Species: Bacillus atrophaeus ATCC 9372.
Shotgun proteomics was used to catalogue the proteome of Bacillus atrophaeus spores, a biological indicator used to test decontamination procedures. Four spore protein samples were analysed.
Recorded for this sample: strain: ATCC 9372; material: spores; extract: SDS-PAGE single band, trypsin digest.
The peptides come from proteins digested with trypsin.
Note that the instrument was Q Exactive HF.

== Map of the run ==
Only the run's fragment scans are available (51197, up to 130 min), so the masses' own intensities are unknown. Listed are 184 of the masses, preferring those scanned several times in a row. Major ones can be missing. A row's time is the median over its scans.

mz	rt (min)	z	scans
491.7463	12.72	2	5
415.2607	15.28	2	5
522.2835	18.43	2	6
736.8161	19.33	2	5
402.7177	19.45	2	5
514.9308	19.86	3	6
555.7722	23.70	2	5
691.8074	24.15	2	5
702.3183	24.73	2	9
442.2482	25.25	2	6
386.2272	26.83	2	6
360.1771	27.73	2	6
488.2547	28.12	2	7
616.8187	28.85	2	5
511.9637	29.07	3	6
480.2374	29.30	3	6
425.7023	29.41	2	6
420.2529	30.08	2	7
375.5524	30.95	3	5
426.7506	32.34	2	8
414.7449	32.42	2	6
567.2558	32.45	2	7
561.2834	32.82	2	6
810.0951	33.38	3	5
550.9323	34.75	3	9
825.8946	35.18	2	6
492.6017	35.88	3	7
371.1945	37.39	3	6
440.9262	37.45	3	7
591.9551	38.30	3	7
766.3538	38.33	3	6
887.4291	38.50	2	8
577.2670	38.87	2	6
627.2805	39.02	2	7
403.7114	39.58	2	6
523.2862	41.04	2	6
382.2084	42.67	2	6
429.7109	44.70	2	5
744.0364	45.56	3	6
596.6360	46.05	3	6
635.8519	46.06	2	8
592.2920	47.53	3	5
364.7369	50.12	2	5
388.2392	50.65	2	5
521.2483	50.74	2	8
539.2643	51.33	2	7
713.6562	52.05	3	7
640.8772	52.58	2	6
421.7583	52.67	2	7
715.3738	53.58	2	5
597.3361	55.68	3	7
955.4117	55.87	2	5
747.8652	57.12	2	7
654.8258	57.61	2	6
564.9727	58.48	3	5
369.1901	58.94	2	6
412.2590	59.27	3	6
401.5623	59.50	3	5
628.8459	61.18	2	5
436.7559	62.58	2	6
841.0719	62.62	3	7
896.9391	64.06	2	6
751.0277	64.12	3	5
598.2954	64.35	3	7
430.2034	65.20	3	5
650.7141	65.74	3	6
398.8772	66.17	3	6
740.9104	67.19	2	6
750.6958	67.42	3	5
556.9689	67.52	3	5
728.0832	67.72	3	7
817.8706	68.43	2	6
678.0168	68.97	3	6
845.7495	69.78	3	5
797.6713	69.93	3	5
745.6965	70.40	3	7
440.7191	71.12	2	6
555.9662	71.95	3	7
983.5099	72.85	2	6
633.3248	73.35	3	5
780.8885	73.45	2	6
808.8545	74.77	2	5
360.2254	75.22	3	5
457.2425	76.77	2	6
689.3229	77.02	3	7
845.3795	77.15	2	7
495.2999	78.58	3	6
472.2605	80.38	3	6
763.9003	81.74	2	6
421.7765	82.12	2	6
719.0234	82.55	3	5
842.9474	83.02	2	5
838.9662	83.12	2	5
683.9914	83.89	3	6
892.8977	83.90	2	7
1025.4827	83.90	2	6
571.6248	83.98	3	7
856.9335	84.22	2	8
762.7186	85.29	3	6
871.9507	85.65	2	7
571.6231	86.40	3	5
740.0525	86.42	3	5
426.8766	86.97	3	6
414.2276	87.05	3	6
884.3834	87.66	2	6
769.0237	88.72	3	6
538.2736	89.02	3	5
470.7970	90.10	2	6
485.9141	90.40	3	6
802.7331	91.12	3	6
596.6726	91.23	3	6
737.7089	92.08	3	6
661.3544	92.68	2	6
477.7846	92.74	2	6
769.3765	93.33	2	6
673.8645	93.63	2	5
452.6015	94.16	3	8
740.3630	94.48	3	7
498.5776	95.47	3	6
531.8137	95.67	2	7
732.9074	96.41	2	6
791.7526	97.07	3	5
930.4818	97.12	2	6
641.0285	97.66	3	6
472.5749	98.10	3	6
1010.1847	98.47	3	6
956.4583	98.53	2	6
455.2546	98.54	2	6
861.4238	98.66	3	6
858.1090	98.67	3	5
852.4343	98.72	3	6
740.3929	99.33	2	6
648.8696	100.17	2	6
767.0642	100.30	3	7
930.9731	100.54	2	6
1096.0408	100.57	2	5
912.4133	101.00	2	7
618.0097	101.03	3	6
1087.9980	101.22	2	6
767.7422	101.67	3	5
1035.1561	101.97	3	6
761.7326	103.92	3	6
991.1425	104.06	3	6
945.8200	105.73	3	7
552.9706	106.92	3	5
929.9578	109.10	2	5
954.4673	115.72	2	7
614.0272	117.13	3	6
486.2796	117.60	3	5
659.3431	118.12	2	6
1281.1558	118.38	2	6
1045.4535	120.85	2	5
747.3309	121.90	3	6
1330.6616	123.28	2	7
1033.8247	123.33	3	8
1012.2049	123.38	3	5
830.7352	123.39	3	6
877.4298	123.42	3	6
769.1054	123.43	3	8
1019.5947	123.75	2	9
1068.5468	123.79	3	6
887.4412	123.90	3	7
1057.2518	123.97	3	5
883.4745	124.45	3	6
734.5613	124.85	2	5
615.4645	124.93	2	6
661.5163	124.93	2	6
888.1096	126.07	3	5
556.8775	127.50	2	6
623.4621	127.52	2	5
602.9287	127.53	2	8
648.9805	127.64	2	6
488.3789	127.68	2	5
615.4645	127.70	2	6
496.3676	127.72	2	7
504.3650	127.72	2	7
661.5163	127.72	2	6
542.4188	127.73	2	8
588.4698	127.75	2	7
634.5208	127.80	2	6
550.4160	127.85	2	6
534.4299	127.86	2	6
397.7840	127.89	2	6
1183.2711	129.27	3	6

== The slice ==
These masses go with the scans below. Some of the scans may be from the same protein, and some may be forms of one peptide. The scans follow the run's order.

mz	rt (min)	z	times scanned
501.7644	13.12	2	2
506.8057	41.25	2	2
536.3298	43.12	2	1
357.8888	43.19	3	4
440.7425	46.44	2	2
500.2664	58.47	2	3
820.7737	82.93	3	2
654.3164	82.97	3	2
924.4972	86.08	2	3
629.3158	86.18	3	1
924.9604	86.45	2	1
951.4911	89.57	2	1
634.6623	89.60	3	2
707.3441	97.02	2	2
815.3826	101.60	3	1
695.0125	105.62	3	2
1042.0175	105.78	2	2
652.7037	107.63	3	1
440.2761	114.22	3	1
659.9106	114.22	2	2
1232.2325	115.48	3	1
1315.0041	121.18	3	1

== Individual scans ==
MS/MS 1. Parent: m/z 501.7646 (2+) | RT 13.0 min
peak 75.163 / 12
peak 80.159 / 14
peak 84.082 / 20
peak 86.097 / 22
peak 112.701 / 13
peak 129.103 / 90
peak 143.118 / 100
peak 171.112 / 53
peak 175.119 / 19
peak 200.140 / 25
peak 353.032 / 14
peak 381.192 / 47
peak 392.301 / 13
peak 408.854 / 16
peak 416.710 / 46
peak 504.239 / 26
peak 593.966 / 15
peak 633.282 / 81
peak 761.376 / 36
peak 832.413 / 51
Candidates, best first:
#1 GIAKEEAER - 0.99
Annotation: 143.118 = a2, 633.282 = y5, 171.112 = b2, 832.413 = y7, 381.192 = y6++, 416.710 = y7++, 761.376 = y6, 504.239 = y4, 200.140 = AK internal, 86.097 = imm L/I, 84.082 = imm K-NH3, 175.119 = y1

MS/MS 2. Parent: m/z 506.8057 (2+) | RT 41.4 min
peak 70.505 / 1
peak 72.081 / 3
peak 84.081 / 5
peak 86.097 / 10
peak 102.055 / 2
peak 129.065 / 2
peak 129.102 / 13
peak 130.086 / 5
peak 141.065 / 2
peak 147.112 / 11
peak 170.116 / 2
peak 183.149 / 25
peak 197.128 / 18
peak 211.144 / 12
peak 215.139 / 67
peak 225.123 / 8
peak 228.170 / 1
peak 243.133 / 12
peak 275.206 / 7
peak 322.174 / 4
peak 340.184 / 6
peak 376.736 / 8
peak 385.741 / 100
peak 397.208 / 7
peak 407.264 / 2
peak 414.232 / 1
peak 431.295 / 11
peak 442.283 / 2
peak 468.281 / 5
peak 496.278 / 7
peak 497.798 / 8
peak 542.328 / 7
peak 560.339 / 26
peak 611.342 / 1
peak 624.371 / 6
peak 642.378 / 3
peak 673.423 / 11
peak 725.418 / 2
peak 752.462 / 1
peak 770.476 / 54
Candidates, best first:
#1 ELPIEGVKK - 0.99
Annotation: 385.741 = y7++, 215.139 = a2, 770.476 = y7, 560.339 = y5, 183.149 = LP-CO internal, 129.102 = y1-H2O, 243.133 = b2, 211.144 = LP internal, 673.423 = y6, 147.112 = y1, 431.295 = y4, 86.097 = imm L/I, 376.736 = y7-H2O++, 497.798 = parent-H2O++, 225.123 = b2-H2O, 275.206 = y2, 496.278 = PIEGV internal, 542.328 = y5-H2O, 397.208 = PIEG internal, 340.184 = b3, 624.371 = PIEGVK internal, 84.081 = imm K-NH3, 130.086 = y1-NH3, 322.174 = b3-H2O, 72.081 = imm V, 102.055 = a1, 442.283 = y8++, 752.462 = y7-H2O, 414.232 = EGVK internal, 228.170 = VK internal

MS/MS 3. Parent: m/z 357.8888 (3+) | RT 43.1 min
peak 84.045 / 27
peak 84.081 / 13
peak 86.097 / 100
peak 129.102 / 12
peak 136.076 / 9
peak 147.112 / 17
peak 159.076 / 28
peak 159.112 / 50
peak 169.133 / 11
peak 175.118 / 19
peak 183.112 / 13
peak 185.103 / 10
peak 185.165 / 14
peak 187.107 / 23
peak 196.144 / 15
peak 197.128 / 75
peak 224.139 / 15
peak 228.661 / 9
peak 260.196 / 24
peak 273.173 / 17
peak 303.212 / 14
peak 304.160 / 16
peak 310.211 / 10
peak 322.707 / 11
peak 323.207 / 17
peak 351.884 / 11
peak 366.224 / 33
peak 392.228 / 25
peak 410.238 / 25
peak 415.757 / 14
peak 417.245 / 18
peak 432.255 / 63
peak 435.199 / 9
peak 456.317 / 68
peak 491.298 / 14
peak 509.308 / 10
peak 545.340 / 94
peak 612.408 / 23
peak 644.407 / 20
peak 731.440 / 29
Candidates, best first:
#1 QLVSVIERK - 0.99
Annotation: 86.097 = imm L/I, 545.340 = y4, 432.255 = y3, 159.112 = VS-CO internal, 366.224 = y6++, 731.440 = y6, 84.045 = imm E-H2O, 410.238 = b4-H2O, 187.107 = VS internal, 644.407 = y5, 273.173 = y4++, 147.112 = y1, 323.207 = b3-H2O, 224.139 = b2-H2O, 303.212 = y2, 415.757 = y7++, 84.081 = imm K-NH3, 129.102 = y1-H2O, 351.884 = parent-H2O+++, 322.707 = y5++, 509.308 = b5-H2O

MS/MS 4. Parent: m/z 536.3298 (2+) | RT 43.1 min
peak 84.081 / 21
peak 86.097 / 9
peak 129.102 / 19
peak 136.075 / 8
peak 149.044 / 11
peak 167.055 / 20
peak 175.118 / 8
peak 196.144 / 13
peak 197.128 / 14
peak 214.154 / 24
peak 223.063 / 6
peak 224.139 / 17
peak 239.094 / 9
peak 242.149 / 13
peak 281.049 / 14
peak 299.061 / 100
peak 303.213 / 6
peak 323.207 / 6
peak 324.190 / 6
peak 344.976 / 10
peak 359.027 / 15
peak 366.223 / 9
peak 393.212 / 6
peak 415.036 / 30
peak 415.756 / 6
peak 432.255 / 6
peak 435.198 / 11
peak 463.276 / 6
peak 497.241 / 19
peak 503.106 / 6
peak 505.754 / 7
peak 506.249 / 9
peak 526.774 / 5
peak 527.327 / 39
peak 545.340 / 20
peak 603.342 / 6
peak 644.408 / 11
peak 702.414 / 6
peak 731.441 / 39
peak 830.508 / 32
The same neutral mass as scan 3, at another charge and at about the same time. Recurring here: that scan's y2, y3, y4, y5, y6, y6++ and y7++.
Candidates, best first:
#1 QLVSVIERK - 0.99
Annotation: 731.441 = y6, 527.327 = y4-H2O, 830.508 = y7, 214.154 = a2, 84.081 = imm K-NH3, 545.340 = y4, 129.102 = y1-H2O, 224.139 = b2-H2O, 242.149 = b2, 644.408 = y5, 86.097 = imm L/I, 366.223 = y6++, 324.190 = b3-NH3, 432.255 = y3, 323.207 = b3-H2O, 303.213 = y2, 463.276 = b8++, 415.756 = y7++

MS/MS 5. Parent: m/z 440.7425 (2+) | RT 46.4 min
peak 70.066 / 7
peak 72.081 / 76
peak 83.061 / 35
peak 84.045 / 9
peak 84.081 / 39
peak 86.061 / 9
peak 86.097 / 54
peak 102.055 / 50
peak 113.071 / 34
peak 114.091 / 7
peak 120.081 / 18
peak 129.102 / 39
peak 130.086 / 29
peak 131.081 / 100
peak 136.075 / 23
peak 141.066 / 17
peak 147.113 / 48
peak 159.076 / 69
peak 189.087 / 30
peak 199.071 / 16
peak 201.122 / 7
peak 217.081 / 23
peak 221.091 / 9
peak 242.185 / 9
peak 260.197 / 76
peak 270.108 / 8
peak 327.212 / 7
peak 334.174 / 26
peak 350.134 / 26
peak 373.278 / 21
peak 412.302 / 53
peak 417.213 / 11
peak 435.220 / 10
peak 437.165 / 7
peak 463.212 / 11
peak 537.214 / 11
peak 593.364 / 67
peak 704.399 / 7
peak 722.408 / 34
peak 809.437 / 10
Candidates, best first:
#1 ASEGYILK - 0.99
Annotation: 131.081 = a2, 260.197 = y2, 159.076 = b2, 593.364 = y5, 86.097 = imm L/I, 102.055 = imm E, 147.113 = y1, 129.102 = y1-H2O, 84.081 = imm K-NH3, 722.408 = y6, 189.087 = SE-CO internal, 130.086 = y1-NH3, 334.174 = GYI internal, 350.134 = EGY internal, 217.081 = SE internal, 136.075 = imm Y, 373.278 = y3, 141.066 = b2-H2O, 199.071 = SE-H2O internal, 809.437 = y7, 221.091 = GY internal, 84.045 = imm E-H2O, 242.185 = y2-H2O, 270.108 = b3-H2O, 437.165 = SEGY internal, 704.399 = y6-H2O

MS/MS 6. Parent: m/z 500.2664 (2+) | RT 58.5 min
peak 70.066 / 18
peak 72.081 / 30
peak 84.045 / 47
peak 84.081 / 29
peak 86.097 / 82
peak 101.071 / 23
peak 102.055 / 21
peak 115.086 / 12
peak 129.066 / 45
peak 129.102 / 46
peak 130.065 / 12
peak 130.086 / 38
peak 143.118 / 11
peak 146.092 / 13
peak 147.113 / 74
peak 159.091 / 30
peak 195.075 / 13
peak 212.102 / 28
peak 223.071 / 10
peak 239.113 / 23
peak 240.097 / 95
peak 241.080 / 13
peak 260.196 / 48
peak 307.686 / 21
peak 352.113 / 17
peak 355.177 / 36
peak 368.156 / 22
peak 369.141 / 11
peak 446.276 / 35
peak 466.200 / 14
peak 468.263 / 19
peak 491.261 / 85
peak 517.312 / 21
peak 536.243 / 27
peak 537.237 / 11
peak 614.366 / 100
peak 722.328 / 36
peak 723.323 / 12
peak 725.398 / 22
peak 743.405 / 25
Candidates, best first:
#1 QQEPAWLK - 0.99
Annotation: 614.366 = y5, 240.097 = b2-NH3, 491.261 = parent-H2O++, 86.097 = imm L/I, 147.113 = y1, 260.196 = y2, 84.045 = imm E-H2O, 129.102 = y1-H2O, 130.086 = y1-NH3, 722.328 = b6-H2O, 355.177 = PAW internal, 446.276 = y3, 159.091 = imm W, 84.081 = imm K-NH3, 536.243 = b5-H2O, 743.405 = y6, 239.113 = b2-H2O, 101.071 = a1, 725.398 = y6-H2O, 368.156 = b3-H2O, 307.686 = y5++, 102.055 = imm E, 517.312 = y4, 468.263 = PAWL internal, 70.066 = imm P, 369.141 = b3-NH3

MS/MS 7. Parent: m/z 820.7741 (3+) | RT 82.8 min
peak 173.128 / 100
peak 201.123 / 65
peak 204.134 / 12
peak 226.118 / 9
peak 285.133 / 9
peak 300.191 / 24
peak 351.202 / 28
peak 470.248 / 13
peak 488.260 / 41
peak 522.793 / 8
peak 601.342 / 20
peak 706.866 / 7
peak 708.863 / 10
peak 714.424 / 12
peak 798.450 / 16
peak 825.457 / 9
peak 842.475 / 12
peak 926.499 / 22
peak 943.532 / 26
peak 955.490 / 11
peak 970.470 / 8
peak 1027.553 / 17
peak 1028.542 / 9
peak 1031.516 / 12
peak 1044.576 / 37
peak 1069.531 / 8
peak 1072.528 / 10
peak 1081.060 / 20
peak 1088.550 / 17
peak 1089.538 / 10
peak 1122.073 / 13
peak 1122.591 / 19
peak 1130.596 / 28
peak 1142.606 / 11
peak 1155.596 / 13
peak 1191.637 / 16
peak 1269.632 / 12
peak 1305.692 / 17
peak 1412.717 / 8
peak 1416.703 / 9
Candidates, best first:
#1 TVVVGRGEQTQNFTTQIIHFGK - 0.99
Annotation: 173.128 = a2, 201.123 = b2, 488.260 = y4, 1044.576 = y9, 1130.596 = y20++, 351.202 = y3, 943.532 = y8, 300.191 = b3, 926.499 = b9, 601.342 = y5, 1081.060 = y19++, 1305.692 = y11, 1027.553 = b10, 1191.637 = y10, 798.450 = b8, 1155.596 = b11, 1122.073 = y20-NH3++, 470.248 = y4-H2O, 714.424 = y6, 842.475 = y7, 1269.632 = b12, 1031.516 = y18++, 204.134 = y2, 1072.528 = y19-NH3++, 708.863 = b13++, 1416.703 = b13, 825.457 = y7-NH3, 285.133 = HF internal, 522.793 = y9++

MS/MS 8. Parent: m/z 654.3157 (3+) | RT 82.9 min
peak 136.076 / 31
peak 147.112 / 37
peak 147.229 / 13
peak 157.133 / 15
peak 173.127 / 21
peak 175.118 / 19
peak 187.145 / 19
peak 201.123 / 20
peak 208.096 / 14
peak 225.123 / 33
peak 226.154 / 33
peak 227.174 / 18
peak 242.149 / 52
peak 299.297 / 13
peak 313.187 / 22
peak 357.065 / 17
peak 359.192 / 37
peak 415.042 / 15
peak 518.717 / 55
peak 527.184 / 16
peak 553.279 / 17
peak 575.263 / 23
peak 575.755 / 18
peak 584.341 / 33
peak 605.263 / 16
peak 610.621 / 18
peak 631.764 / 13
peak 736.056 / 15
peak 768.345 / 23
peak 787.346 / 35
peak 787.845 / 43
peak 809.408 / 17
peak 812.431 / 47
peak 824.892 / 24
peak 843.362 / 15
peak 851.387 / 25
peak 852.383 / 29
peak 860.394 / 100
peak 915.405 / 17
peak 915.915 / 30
Candidates, best first:
#1 LQALEQAEDLPMPKPDK and a calcium ion in place of two protons (+37.947 Da), position not fixed by the fragments - 0.40
#2 none of these - 0.60
Annotation: 860.394 = y15++, 242.149 = b2, 812.431 = y7, 147.112 = y1, 359.192 = y3, 225.123 = b2-NH3, 584.341 = y5, 226.154 = PK internal, 915.915 = y16-NH3++, 851.387 = y15-H2O++, 768.345 = y13++, 313.187 = b3

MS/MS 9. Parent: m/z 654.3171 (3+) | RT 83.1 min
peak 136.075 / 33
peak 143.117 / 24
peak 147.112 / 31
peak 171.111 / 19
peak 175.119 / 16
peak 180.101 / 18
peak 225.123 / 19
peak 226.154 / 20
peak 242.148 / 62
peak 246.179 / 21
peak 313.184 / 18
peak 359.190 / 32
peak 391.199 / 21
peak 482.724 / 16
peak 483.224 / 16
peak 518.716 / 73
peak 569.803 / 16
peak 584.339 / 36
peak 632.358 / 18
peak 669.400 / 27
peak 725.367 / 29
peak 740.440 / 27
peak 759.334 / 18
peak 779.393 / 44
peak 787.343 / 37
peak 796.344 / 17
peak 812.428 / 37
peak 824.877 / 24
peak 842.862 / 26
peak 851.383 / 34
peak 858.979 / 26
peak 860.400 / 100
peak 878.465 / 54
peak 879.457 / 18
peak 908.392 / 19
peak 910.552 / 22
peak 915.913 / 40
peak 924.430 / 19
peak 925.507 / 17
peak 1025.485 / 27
Candidates, best first:
#1 LQALEQAEDLPMPKPDK and a calcium ion in place of two protons (+37.947 Da), position not fixed by the fragments - 0.90
Annotation: 860.400 = y15++, 242.148 = b2, 915.913 = y16-NH3++, 812.428 = y7, 584.339 = y5, 851.383 = y15-H2O++, 359.190 = y3, 147.112 = y1, 824.877 = y14++, 226.154 = PK internal, 225.123 = b2-NH3, 924.430 = y16++, 313.184 = b3, 759.334 = y13-H2O++, 180.101 = y3++, 925.507 = y8

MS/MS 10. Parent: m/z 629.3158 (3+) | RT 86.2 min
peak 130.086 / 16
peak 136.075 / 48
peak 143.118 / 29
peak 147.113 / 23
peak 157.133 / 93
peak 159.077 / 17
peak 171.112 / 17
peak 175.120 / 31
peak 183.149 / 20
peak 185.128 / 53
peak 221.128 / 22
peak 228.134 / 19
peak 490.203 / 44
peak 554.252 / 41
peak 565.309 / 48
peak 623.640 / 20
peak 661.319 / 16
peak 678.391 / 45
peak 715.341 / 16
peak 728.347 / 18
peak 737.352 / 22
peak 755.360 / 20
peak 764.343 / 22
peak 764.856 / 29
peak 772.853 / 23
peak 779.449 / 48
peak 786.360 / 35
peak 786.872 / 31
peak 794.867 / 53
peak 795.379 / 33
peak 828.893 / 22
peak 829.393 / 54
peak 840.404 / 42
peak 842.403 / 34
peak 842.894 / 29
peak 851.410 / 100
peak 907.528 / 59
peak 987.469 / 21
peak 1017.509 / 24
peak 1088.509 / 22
Candidates, best first:
#1 ALIDVENADKTLYVQR and a calcium ion in place of two protons (+37.947 Da), position not fixed by the fragments - 0.90
Annotation: 851.410 = y14++, 157.133 = a2, 907.528 = y7, 185.128 = b2, 794.867 = y13++, 565.309 = y4, 136.075 = imm Y, 779.449 = y6, 678.391 = y5, 554.252 = b10++, 786.360 = y13-NH3++, 842.403 = y14-H2O++, 175.120 = y1, 842.894 = y14-NH3++, 737.352 = y12++, 623.640 = parent-NH3+++, 228.134 = VQ internal, 728.347 = y12-H2O++, 661.319 = b12++

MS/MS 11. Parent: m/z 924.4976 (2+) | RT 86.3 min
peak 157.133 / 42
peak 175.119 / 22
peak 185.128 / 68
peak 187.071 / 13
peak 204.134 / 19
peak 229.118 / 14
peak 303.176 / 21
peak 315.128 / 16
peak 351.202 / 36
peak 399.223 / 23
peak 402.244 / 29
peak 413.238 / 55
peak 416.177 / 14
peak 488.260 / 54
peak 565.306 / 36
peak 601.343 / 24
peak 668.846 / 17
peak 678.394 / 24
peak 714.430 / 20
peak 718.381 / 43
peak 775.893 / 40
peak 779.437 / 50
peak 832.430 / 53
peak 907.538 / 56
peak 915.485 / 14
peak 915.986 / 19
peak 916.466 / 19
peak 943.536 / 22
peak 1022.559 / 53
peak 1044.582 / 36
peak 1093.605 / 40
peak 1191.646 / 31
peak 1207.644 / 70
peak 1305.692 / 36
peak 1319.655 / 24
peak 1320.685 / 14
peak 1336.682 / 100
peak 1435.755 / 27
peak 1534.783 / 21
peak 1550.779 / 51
Compared with scan 10, this peptide measures about 37.94 Da lighter. Shared peaks include scan 10's b2, y1, y4, y5, y6 and y7. Moved by the same mass, divided by the ion's charge: that scan's y12++ to 718.381, y13++ to 775.893, y14++ to 832.430.
Candidates, best first:
#1 ALIDVENADKTLYVQR - 0.99
Annotation: 1336.682 = y11, 1207.644 = y10, 185.128 = b2, 907.538 = y7, 413.238 = b4, 832.430 = y14++, 1022.559 = y8, 1550.779 = y13, 779.437 = y6, 718.381 = y12++, 157.133 = a2, 775.893 = y13++, 1093.605 = y9, 565.306 = y4, 402.244 = y3, 1435.755 = y12, 678.394 = y5, 1319.655 = y11-NH3, 175.119 = y1, 303.176 = y2, 915.986 = parent-NH3++, 668.846 = y11++, 229.118 = ID internal, 915.485 = parent-H2O++
Probably mixed in: GEQTQNFTTQIIHFGK, charge 2, m/z 924.96; its peaks: 187.071 = b2, 204.134 = y2, 315.128 = b3, 351.202 = y3, 416.177 = b4, 488.260 = y4, 601.343 = y5, 714.430 = y6, 943.536 = y8, 1044.582 = y9, 1191.646 = y10, 1305.692 = y11

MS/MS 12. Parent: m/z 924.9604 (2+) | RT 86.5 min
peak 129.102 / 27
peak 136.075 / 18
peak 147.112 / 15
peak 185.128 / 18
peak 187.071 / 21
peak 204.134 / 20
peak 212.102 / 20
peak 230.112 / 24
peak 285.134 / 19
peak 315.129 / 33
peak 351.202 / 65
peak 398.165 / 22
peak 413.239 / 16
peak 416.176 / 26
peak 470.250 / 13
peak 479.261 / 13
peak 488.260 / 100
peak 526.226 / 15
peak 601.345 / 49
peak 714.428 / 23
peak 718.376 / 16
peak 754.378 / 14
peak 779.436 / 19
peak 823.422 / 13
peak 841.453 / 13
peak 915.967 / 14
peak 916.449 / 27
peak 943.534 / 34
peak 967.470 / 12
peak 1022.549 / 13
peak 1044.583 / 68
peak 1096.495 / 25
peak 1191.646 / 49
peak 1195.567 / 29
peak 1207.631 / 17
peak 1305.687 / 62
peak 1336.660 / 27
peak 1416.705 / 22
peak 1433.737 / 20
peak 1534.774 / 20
Against scan 7, the neutral mass is about 611.39 Da lighter. Shared peaks include scan 7's y3, y4, y5, y6, y8, y9, y10 and y11.
Candidates, best first:
#1 GEQTQNFTTQIIHFGK - 0.90
Annotation: 488.260 = y4, 1044.583 = y9, 351.202 = y3, 1305.687 = y11, 601.345 = y5, 1191.646 = y10, 943.534 = y8, 315.129 = b3, 916.449 = parent-NH3++, 129.102 = y1-H2O, 416.176 = b4, 230.112 = QT internal, 714.428 = y6, 398.165 = b4-H2O, 187.071 = b2, 1433.737 = y12, 204.134 = y2, 212.102 = QT-H2O internal, 285.134 = HF internal, 526.226 = b5-H2O, 147.112 = y1, 915.967 = parent-H2O++, 823.422 = y14-NH3++, 470.250 = y4-H2O

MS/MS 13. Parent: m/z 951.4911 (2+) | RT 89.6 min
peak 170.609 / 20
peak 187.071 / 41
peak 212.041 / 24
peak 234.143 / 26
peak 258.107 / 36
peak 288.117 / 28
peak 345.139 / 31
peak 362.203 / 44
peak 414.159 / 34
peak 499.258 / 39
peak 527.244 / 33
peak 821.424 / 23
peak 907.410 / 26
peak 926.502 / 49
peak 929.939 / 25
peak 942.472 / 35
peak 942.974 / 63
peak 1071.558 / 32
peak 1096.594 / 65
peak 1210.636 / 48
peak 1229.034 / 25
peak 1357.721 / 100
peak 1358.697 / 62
Candidates, best first:
#1 DAASSIFNGIGKIEHGASK - 0.99
Annotation: 1357.721 = y13, 1096.594 = y11, 942.974 = parent-NH3++, 926.502 = y9, 1210.636 = y12, 362.203 = y4, 187.071 = b2, 499.258 = y5, 258.107 = b3, 942.472 = parent-H2O++, 414.159 = b5-H2O, 527.244 = b6-H2O, 345.139 = b4, 234.143 = y2

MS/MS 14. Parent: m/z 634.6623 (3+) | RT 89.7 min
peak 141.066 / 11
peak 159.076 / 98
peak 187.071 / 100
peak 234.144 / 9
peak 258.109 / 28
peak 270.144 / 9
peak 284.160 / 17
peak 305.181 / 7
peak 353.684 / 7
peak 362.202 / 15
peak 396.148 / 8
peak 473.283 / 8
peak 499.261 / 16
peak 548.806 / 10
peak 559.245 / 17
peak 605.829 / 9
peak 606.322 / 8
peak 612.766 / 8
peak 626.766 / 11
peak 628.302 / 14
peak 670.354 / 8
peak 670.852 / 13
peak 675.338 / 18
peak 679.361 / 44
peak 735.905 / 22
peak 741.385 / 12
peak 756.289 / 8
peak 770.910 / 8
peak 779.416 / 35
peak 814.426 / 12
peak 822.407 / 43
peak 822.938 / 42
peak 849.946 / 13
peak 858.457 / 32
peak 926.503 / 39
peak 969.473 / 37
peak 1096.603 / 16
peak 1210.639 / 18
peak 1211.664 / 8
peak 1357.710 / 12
The same neutral mass as scan 13, at another charge and at about the same time. Recurring here: that scan's b3, y2, y4, y5, y9, y11, y12 and y13.
Candidates, best first:
#1 DAASSIFNGIGKIEHGASK - 0.99
Annotation: 187.071 = b2, 159.076 = a2, 679.361 = y13++, 822.938 = y16++, 926.503 = y9, 779.416 = y15++, 858.457 = y17++, 258.109 = b3, 735.905 = y14++, 1210.639 = y12, 499.261 = y5, 1096.603 = y11, 362.202 = y4, 628.302 = y6, 670.852 = y13-NH3++, 849.946 = y17-NH3++, 741.385 = y7, 814.426 = y16-NH3++, 1357.710 = y13, 548.806 = y11++, 234.144 = y2, 605.829 = y12++, 770.910 = y15-NH3++, 670.354 = y13-H2O++, 305.181 = y3

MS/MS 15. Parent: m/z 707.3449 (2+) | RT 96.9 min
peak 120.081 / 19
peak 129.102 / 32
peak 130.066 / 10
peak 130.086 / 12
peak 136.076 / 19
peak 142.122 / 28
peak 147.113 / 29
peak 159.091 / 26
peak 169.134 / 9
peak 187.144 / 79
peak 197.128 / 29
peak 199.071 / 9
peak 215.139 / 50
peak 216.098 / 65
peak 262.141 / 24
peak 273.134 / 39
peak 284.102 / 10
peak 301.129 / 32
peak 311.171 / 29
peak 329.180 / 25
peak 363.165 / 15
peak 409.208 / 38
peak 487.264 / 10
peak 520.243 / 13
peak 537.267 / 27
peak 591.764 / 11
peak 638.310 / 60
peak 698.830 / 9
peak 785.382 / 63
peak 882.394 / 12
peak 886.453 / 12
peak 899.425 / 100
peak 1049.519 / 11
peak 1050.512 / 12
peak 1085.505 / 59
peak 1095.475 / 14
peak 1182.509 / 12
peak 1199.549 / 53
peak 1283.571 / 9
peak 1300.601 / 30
Candidates, best first:
#1 ITNWNFTQFDK - 0.99
Annotation: 899.425 = y7, 187.144 = a2, 216.098 = TN internal, 785.382 = y6, 638.310 = y5, 1085.505 = y8, 1199.549 = y9, 215.139 = b2, 273.134 = NW-CO internal, 409.208 = y3, 301.129 = NW internal, 129.102 = y1-H2O, 1300.601 = y10, 147.113 = y1, 197.128 = b2-H2O, 311.171 = b3-H2O, 537.267 = y4, 159.091 = imm W, 329.180 = b3, 262.141 = y2, 120.081 = imm F, 363.165 = NFT internal, 520.243 = y4-NH3, 882.394 = y7-NH3, 130.086 = y1-NH3, 591.764 = y9-NH3++, 698.830 = parent-NH3++, 1283.571 = y10-NH3

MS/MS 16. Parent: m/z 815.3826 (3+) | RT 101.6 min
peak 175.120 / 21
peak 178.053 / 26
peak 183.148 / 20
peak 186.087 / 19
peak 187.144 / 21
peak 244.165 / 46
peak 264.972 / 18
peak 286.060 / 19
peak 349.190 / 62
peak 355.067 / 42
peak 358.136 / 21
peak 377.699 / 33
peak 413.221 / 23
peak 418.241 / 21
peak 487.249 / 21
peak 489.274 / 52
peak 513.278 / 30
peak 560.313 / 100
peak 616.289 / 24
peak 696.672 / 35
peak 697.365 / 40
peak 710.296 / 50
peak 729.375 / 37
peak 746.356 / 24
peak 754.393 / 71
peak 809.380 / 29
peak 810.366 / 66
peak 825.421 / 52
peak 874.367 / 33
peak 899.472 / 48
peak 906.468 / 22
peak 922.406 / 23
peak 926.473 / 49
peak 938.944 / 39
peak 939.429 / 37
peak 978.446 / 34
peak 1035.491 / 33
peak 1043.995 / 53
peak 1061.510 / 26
Candidates, best first:
#1 GDANPILLIDEDDVTAGHAASVGR and a calcium ion in place of two protons (+37.947 Da), position not fixed by the fragments - 0.40
#2 none of these - 0.60
Annotation: 560.313 = y6, 754.393 = y8, 349.190 = y7++, 1043.995 = y20++, 825.421 = y9, 489.274 = y5, 926.473 = y10, 697.365 = y7, 938.944 = y18++, 978.446 = b19++, 377.699 = y8++, 1035.491 = y20-NH3++, 513.278 = y11++, 809.380 = parent-H2O+++, 413.221 = y9++, 175.120 = y1, 418.241 = y4, 358.136 = b4, 186.087 = AN internal

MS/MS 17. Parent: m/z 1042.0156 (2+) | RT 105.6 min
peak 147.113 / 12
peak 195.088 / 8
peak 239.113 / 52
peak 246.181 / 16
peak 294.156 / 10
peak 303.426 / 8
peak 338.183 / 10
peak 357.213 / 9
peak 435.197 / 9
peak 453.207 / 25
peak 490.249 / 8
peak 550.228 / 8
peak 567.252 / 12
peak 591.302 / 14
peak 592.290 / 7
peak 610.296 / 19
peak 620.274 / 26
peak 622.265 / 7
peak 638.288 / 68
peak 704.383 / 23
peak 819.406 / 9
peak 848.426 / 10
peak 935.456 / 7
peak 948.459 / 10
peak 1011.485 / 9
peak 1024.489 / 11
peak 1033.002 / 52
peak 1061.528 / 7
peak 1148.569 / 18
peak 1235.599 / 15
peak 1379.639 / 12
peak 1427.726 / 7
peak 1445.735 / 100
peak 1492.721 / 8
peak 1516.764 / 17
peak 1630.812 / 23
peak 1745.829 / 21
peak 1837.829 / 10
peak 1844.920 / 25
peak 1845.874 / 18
Candidates, best first:
#1 HTVDNAPLSSLEDLTDEVK - 0.99
Annotation: 1445.735 = y13, 638.288 = b6, 1033.002 = parent-H2O++, 239.113 = b2, 620.274 = b6-H2O, 1844.920 = y17, 453.207 = b4, 1630.812 = y15, 704.383 = y6, 1745.829 = y16, 610.296 = a6, 1148.569 = y10, 1516.764 = y14, 246.181 = y2, 1235.599 = y11, 591.302 = y5, 1379.639 = b13, 567.252 = b5, 147.113 = y1, 338.183 = b3, 948.459 = y8, 1837.829 = b17, 848.426 = b8, 819.406 = y7, 435.197 = b4-H2O, 357.213 = y3-H2O, 550.228 = b5-NH3, 1492.721 = b14, 490.249 = y4, 935.456 = b9, 1427.726 = y13-H2O, 1061.528 = y9

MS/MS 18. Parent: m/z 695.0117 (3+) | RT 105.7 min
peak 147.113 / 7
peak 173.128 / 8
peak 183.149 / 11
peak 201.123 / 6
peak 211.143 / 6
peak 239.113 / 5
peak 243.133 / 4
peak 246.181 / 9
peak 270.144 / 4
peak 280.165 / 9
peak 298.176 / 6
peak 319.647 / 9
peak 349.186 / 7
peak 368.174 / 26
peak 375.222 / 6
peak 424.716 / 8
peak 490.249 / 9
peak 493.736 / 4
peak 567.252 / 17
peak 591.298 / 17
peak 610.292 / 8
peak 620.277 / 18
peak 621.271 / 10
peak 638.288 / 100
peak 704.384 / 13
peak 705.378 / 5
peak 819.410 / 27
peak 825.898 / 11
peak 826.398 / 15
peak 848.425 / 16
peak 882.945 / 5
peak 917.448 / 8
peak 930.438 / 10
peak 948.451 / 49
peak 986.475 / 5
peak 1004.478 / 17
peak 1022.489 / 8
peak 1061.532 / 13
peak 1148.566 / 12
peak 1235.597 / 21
The same neutral mass as scan 17, at another charge and at about the same time. The peaks in common include scan 17's y4, y5, y6, y7, y8, y9, y10 and y11.
Candidates, best first:
#1 HTVDNAPLSSLEDLTDEVK - 0.99
Annotation: 638.288 = b6, 948.451 = y8, 819.410 = y7, 368.174 = b7++, 1235.597 = y11, 620.277 = b6-H2O, 591.298 = y5, 1004.478 = b10-H2O, 567.252 = b5, 848.425 = b8, 704.384 = y6, 1061.532 = y9, 1148.566 = y10, 183.149 = PL-CO internal, 930.438 = y8-H2O, 319.647 = b6++, 280.165 = PLS-H2O internal, 490.249 = y4, 246.181 = y2, 1022.489 = b10, 173.128 = TV-CO internal, 610.292 = a6, 917.448 = b9-H2O, 424.716 = b8++, 147.113 = y1, 201.123 = TV internal, 211.143 = PL internal, 298.176 = PLS internal, 375.222 = y3, 239.113 = b2, 243.133 = LE internal

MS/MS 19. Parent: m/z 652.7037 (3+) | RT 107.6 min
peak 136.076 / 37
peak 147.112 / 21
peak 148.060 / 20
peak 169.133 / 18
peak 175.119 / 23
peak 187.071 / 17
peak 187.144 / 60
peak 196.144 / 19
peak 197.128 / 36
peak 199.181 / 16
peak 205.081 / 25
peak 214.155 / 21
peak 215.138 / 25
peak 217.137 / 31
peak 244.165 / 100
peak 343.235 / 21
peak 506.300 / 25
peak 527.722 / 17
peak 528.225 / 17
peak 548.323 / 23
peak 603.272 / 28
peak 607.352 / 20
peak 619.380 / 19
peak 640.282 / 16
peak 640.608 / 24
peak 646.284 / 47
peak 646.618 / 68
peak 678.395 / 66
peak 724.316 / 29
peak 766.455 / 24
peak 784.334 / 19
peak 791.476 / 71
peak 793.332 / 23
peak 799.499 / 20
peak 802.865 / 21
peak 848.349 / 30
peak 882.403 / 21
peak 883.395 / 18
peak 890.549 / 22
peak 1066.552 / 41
Candidates, best first:
#1 LTALHAALVN[Deamidated]GGAFLYVPK - 0.95
Annotation: 244.165 = y2, 791.476 = b8, 678.395 = b7, 187.144 = a2, 1066.552 = y10, 136.076 = imm Y, 197.128 = b2-H2O, 215.138 = b2, 506.300 = y4, 766.455 = y6, 890.549 = b9, 147.112 = y1, 343.235 = y3, 607.352 = b6, 619.380 = y5

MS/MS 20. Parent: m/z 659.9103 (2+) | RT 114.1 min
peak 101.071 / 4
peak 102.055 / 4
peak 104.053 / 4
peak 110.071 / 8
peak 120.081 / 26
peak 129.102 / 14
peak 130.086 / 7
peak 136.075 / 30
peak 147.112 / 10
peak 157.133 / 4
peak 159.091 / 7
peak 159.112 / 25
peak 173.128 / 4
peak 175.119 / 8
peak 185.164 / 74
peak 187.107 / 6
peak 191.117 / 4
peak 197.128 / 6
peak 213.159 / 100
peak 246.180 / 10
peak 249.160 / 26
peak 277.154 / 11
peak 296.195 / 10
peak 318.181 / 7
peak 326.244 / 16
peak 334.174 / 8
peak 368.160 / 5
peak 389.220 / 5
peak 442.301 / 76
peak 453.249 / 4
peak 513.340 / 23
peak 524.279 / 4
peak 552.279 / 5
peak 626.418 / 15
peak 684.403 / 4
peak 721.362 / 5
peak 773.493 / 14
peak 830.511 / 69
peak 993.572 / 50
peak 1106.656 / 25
Candidates, best first:
#1 LVIYGFLAPVVK - 0.99
Annotation: 213.159 = b2, 442.301 = y4, 185.164 = a2, 830.511 = y8, 993.572 = y9, 136.075 = imm Y, 249.160 = IY-CO internal, 120.081 = imm F, 1106.656 = y10, 513.340 = y5, 326.244 = b3, 626.418 = y6, 773.493 = y7, 129.102 = y1-H2O, 277.154 = IY internal, 296.195 = PVV internal, 147.112 = y1, 246.180 = y2, 334.174 = IYG internal, 318.181 = GFL internal, 130.086 = y1-NH3, 197.128 = PV internal, 389.220 = GFLA internal, 368.160 = YGF internal

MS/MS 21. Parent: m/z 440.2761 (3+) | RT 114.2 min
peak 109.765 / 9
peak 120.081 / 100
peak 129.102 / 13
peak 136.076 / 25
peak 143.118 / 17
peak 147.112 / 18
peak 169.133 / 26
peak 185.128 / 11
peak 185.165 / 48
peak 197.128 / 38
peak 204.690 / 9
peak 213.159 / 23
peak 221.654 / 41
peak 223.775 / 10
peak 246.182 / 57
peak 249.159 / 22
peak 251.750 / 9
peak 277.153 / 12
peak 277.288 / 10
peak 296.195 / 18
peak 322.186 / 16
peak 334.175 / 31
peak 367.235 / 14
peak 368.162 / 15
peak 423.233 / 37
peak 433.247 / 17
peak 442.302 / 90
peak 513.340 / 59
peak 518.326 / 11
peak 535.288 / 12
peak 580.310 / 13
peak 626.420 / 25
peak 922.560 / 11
Same neutral mass as scan 20, in a different charge state and at about the same time. The peaks in common include scan 20's b2, y1, y2, y4, y5 and y6.
Candidates, best first:
#1 LVIYGFLAPVVK - 0.99
Annotation: 120.081 = imm F, 442.302 = y4, 513.340 = y5, 246.182 = y2, 185.165 = a2, 221.654 = y4++, 197.128 = PV internal, 334.175 = IYG internal, 169.133 = PV-CO internal, 626.420 = y6, 136.076 = imm Y, 213.159 = b2, 249.159 = IY-CO internal, 296.195 = PVV internal, 147.112 = y1, 433.247 = VIYG internal, 368.162 = YGF internal, 367.235 = APVV internal, 129.102 = y1-H2O, 277.153 = IY internal, 185.128 = LA internal

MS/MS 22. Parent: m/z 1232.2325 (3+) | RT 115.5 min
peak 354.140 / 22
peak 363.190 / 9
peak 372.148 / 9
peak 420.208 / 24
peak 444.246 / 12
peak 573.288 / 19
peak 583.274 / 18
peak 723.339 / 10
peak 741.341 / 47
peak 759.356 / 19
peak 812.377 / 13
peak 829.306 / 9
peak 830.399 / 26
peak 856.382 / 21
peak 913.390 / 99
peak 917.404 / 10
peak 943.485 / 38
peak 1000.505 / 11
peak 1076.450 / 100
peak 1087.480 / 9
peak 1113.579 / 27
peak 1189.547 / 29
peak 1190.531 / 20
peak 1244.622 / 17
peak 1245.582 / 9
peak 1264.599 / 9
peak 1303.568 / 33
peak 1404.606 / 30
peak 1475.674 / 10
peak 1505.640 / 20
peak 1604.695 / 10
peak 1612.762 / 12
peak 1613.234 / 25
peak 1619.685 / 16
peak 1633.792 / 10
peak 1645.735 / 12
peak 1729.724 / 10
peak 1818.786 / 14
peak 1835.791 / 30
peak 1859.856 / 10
Candidates, best first:
#1 DSKIEWALGLMNDGDTISENTTNLYGDGTYGDTK - 0.99
Annotation: 1076.450 = y10, 913.390 = y9, 741.341 = y7, 943.485 = b8, 1303.568 = y12, 1835.791 = y17, 1404.606 = y13, 1189.547 = y11, 1113.579 = b10, 830.399 = b7, 420.208 = y4, 856.382 = y8, 573.288 = b5, 759.356 = b6, 583.274 = y5, 1244.622 = b11, 1818.786 = y17-NH3, 444.246 = b4, 1645.735 = b15, 1000.505 = b9, 723.339 = y7-H2O, 1859.856 = b17, 363.190 = y3

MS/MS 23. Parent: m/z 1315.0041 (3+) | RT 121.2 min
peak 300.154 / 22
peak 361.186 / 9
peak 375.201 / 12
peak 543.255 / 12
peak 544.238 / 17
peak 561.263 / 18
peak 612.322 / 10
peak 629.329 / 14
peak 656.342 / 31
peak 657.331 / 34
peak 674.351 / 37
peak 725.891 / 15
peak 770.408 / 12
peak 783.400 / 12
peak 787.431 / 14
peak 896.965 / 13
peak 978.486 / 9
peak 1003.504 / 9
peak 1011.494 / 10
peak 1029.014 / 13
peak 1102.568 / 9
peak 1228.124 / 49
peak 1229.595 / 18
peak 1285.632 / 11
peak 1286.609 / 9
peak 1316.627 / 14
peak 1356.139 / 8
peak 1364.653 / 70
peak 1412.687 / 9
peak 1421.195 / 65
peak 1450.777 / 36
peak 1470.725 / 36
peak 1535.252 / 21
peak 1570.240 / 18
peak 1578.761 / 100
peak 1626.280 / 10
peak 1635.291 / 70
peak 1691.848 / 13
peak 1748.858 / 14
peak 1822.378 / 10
Candidates, best first:
#1 EAVFNIISEVITGDNANVTYGAVDNLSAGVTTYVNRR - 0.90
Annotation: 1578.761 = y30++, 1635.291 = y31++, 1364.653 = y26++, 1421.195 = y27++, 1228.124 = y23++, 674.351 = b6, 1470.725 = y28++, 1450.777 = y13, 657.331 = b6-NH3, 656.342 = b6-H2O, 300.154 = b3, 1535.252 = y29++, 561.263 = b5, 1570.240 = y30-NH3++, 544.238 = b5-NH3, 725.891 = y13++, 787.431 = b7, 1748.858 = y33++, 1691.848 = y32++, 1029.014 = y19++, 896.965 = y17++, 770.408 = b7-NH3, 783.400 = y14++, 543.255 = b5-H2O, 375.201 = FNI internal, 1285.632 = y24++, 612.322 = y11++, 1626.280 = y31-H2O++, 1822.378 = y34++, 1412.687 = y27-NH3++, 1003.504 = b9, 978.486 = y18++, 361.186 = VFN internal, 1102.568 = b10, 1356.139 = y26-NH3++

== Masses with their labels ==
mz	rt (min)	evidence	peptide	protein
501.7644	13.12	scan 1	GIAKEEAER	FeS assembly protein SufD (A0ABM5M137)
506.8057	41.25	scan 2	ELPIEGVKK	FeS assembly protein SufD (A0ABM5M137)
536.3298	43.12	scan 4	QLVSVIERK	FeS assembly protein SufD (A0ABM5M137)
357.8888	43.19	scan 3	QLVSVIERK	FeS assembly protein SufD (A0ABM5M137)
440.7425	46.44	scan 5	ASEGYILK	FeS assembly protein SufD (A0ABM5M137)
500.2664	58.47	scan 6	QQEPAWLK	FeS assembly protein SufD (A0ABM5M137)
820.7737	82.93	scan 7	TVVVGRGEQTQNFTTQIIHFGK	FeS assembly protein SufD (A0ABM5M137)
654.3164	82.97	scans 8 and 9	LQALEQAEDLPMPKPDK, carrying a calcium ion in place of two protons (+37.947 Da) at an undetermined site	FeS assembly protein SufD (A0ABM5M137)
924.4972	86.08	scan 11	ALIDVENADKTLYVQR	FeS assembly protein SufD (A0ABM5M137)
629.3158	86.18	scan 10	ALIDVENADKTLYVQR with a calcium ion in place of two protons (+37.947 Da) (unlocalised)	FeS assembly protein SufD (A0ABM5M137)
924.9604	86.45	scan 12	GEQTQNFTTQIIHFGK	FeS assembly protein SufD (A0ABM5M137)
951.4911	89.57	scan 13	DAASSIFNGIGKIEHGASK	FeS assembly protein SufD (A0ABM5M137)
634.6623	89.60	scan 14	DAASSIFNGIGKIEHGASK	FeS assembly protein SufD (A0ABM5M137)
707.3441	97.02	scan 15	ITNWNFTQFDK	FeS assembly protein SufD (A0ABM5M137)
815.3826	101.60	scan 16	GDANPILLIDEDDVTAGHAASVGR plus a calcium ion in place of two protons (+37.947 Da), site not determined (only a guess)	FeS assembly protein SufD (A0ABM5M137), if the peptide is right
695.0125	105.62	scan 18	HTVDNAPLSSLEDLTDEVK	FeS assembly protein SufD (A0ABM5M137)
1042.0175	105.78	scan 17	HTVDNAPLSSLEDLTDEVK	FeS assembly protein SufD (A0ABM5M137)
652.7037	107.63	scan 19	LTALHAALVN[Deamidated]GGAFLYVPK	FeS assembly protein SufD (A0ABM5M137)
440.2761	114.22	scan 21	LVIYGFLAPVVK	FeS assembly protein SufD (A0ABM5M137)
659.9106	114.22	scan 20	LVIYGFLAPVVK	FeS assembly protein SufD (A0ABM5M137)
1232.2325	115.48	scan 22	DSKIEWALGLMNDGDTISENTTNLYGDGTYGDTK	FeS assembly protein SufD (A0ABM5M137)
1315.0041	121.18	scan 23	EAVFNIISEVITGDNANVTYGAVDNLSAGVTTYVNRR	FeS assembly protein SufD (A0ABM5M137)

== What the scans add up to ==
- Scans 1, 2, 3, 4, 5, 6, 7, 9, 10, 11, 12, 13, 14, 15, 17, 18, 19, 20, 21, 22 and 23: 16 peptides of FeS assembly protein SufD (BATR1942_14265, A0ABM5M137). These scans cover residues 21-28, 32-48, 51-96, 146-164, 213-249, 256-319, 325-343 and 397-435 of its 437 residues. Scans 8 and 16 may belong here too.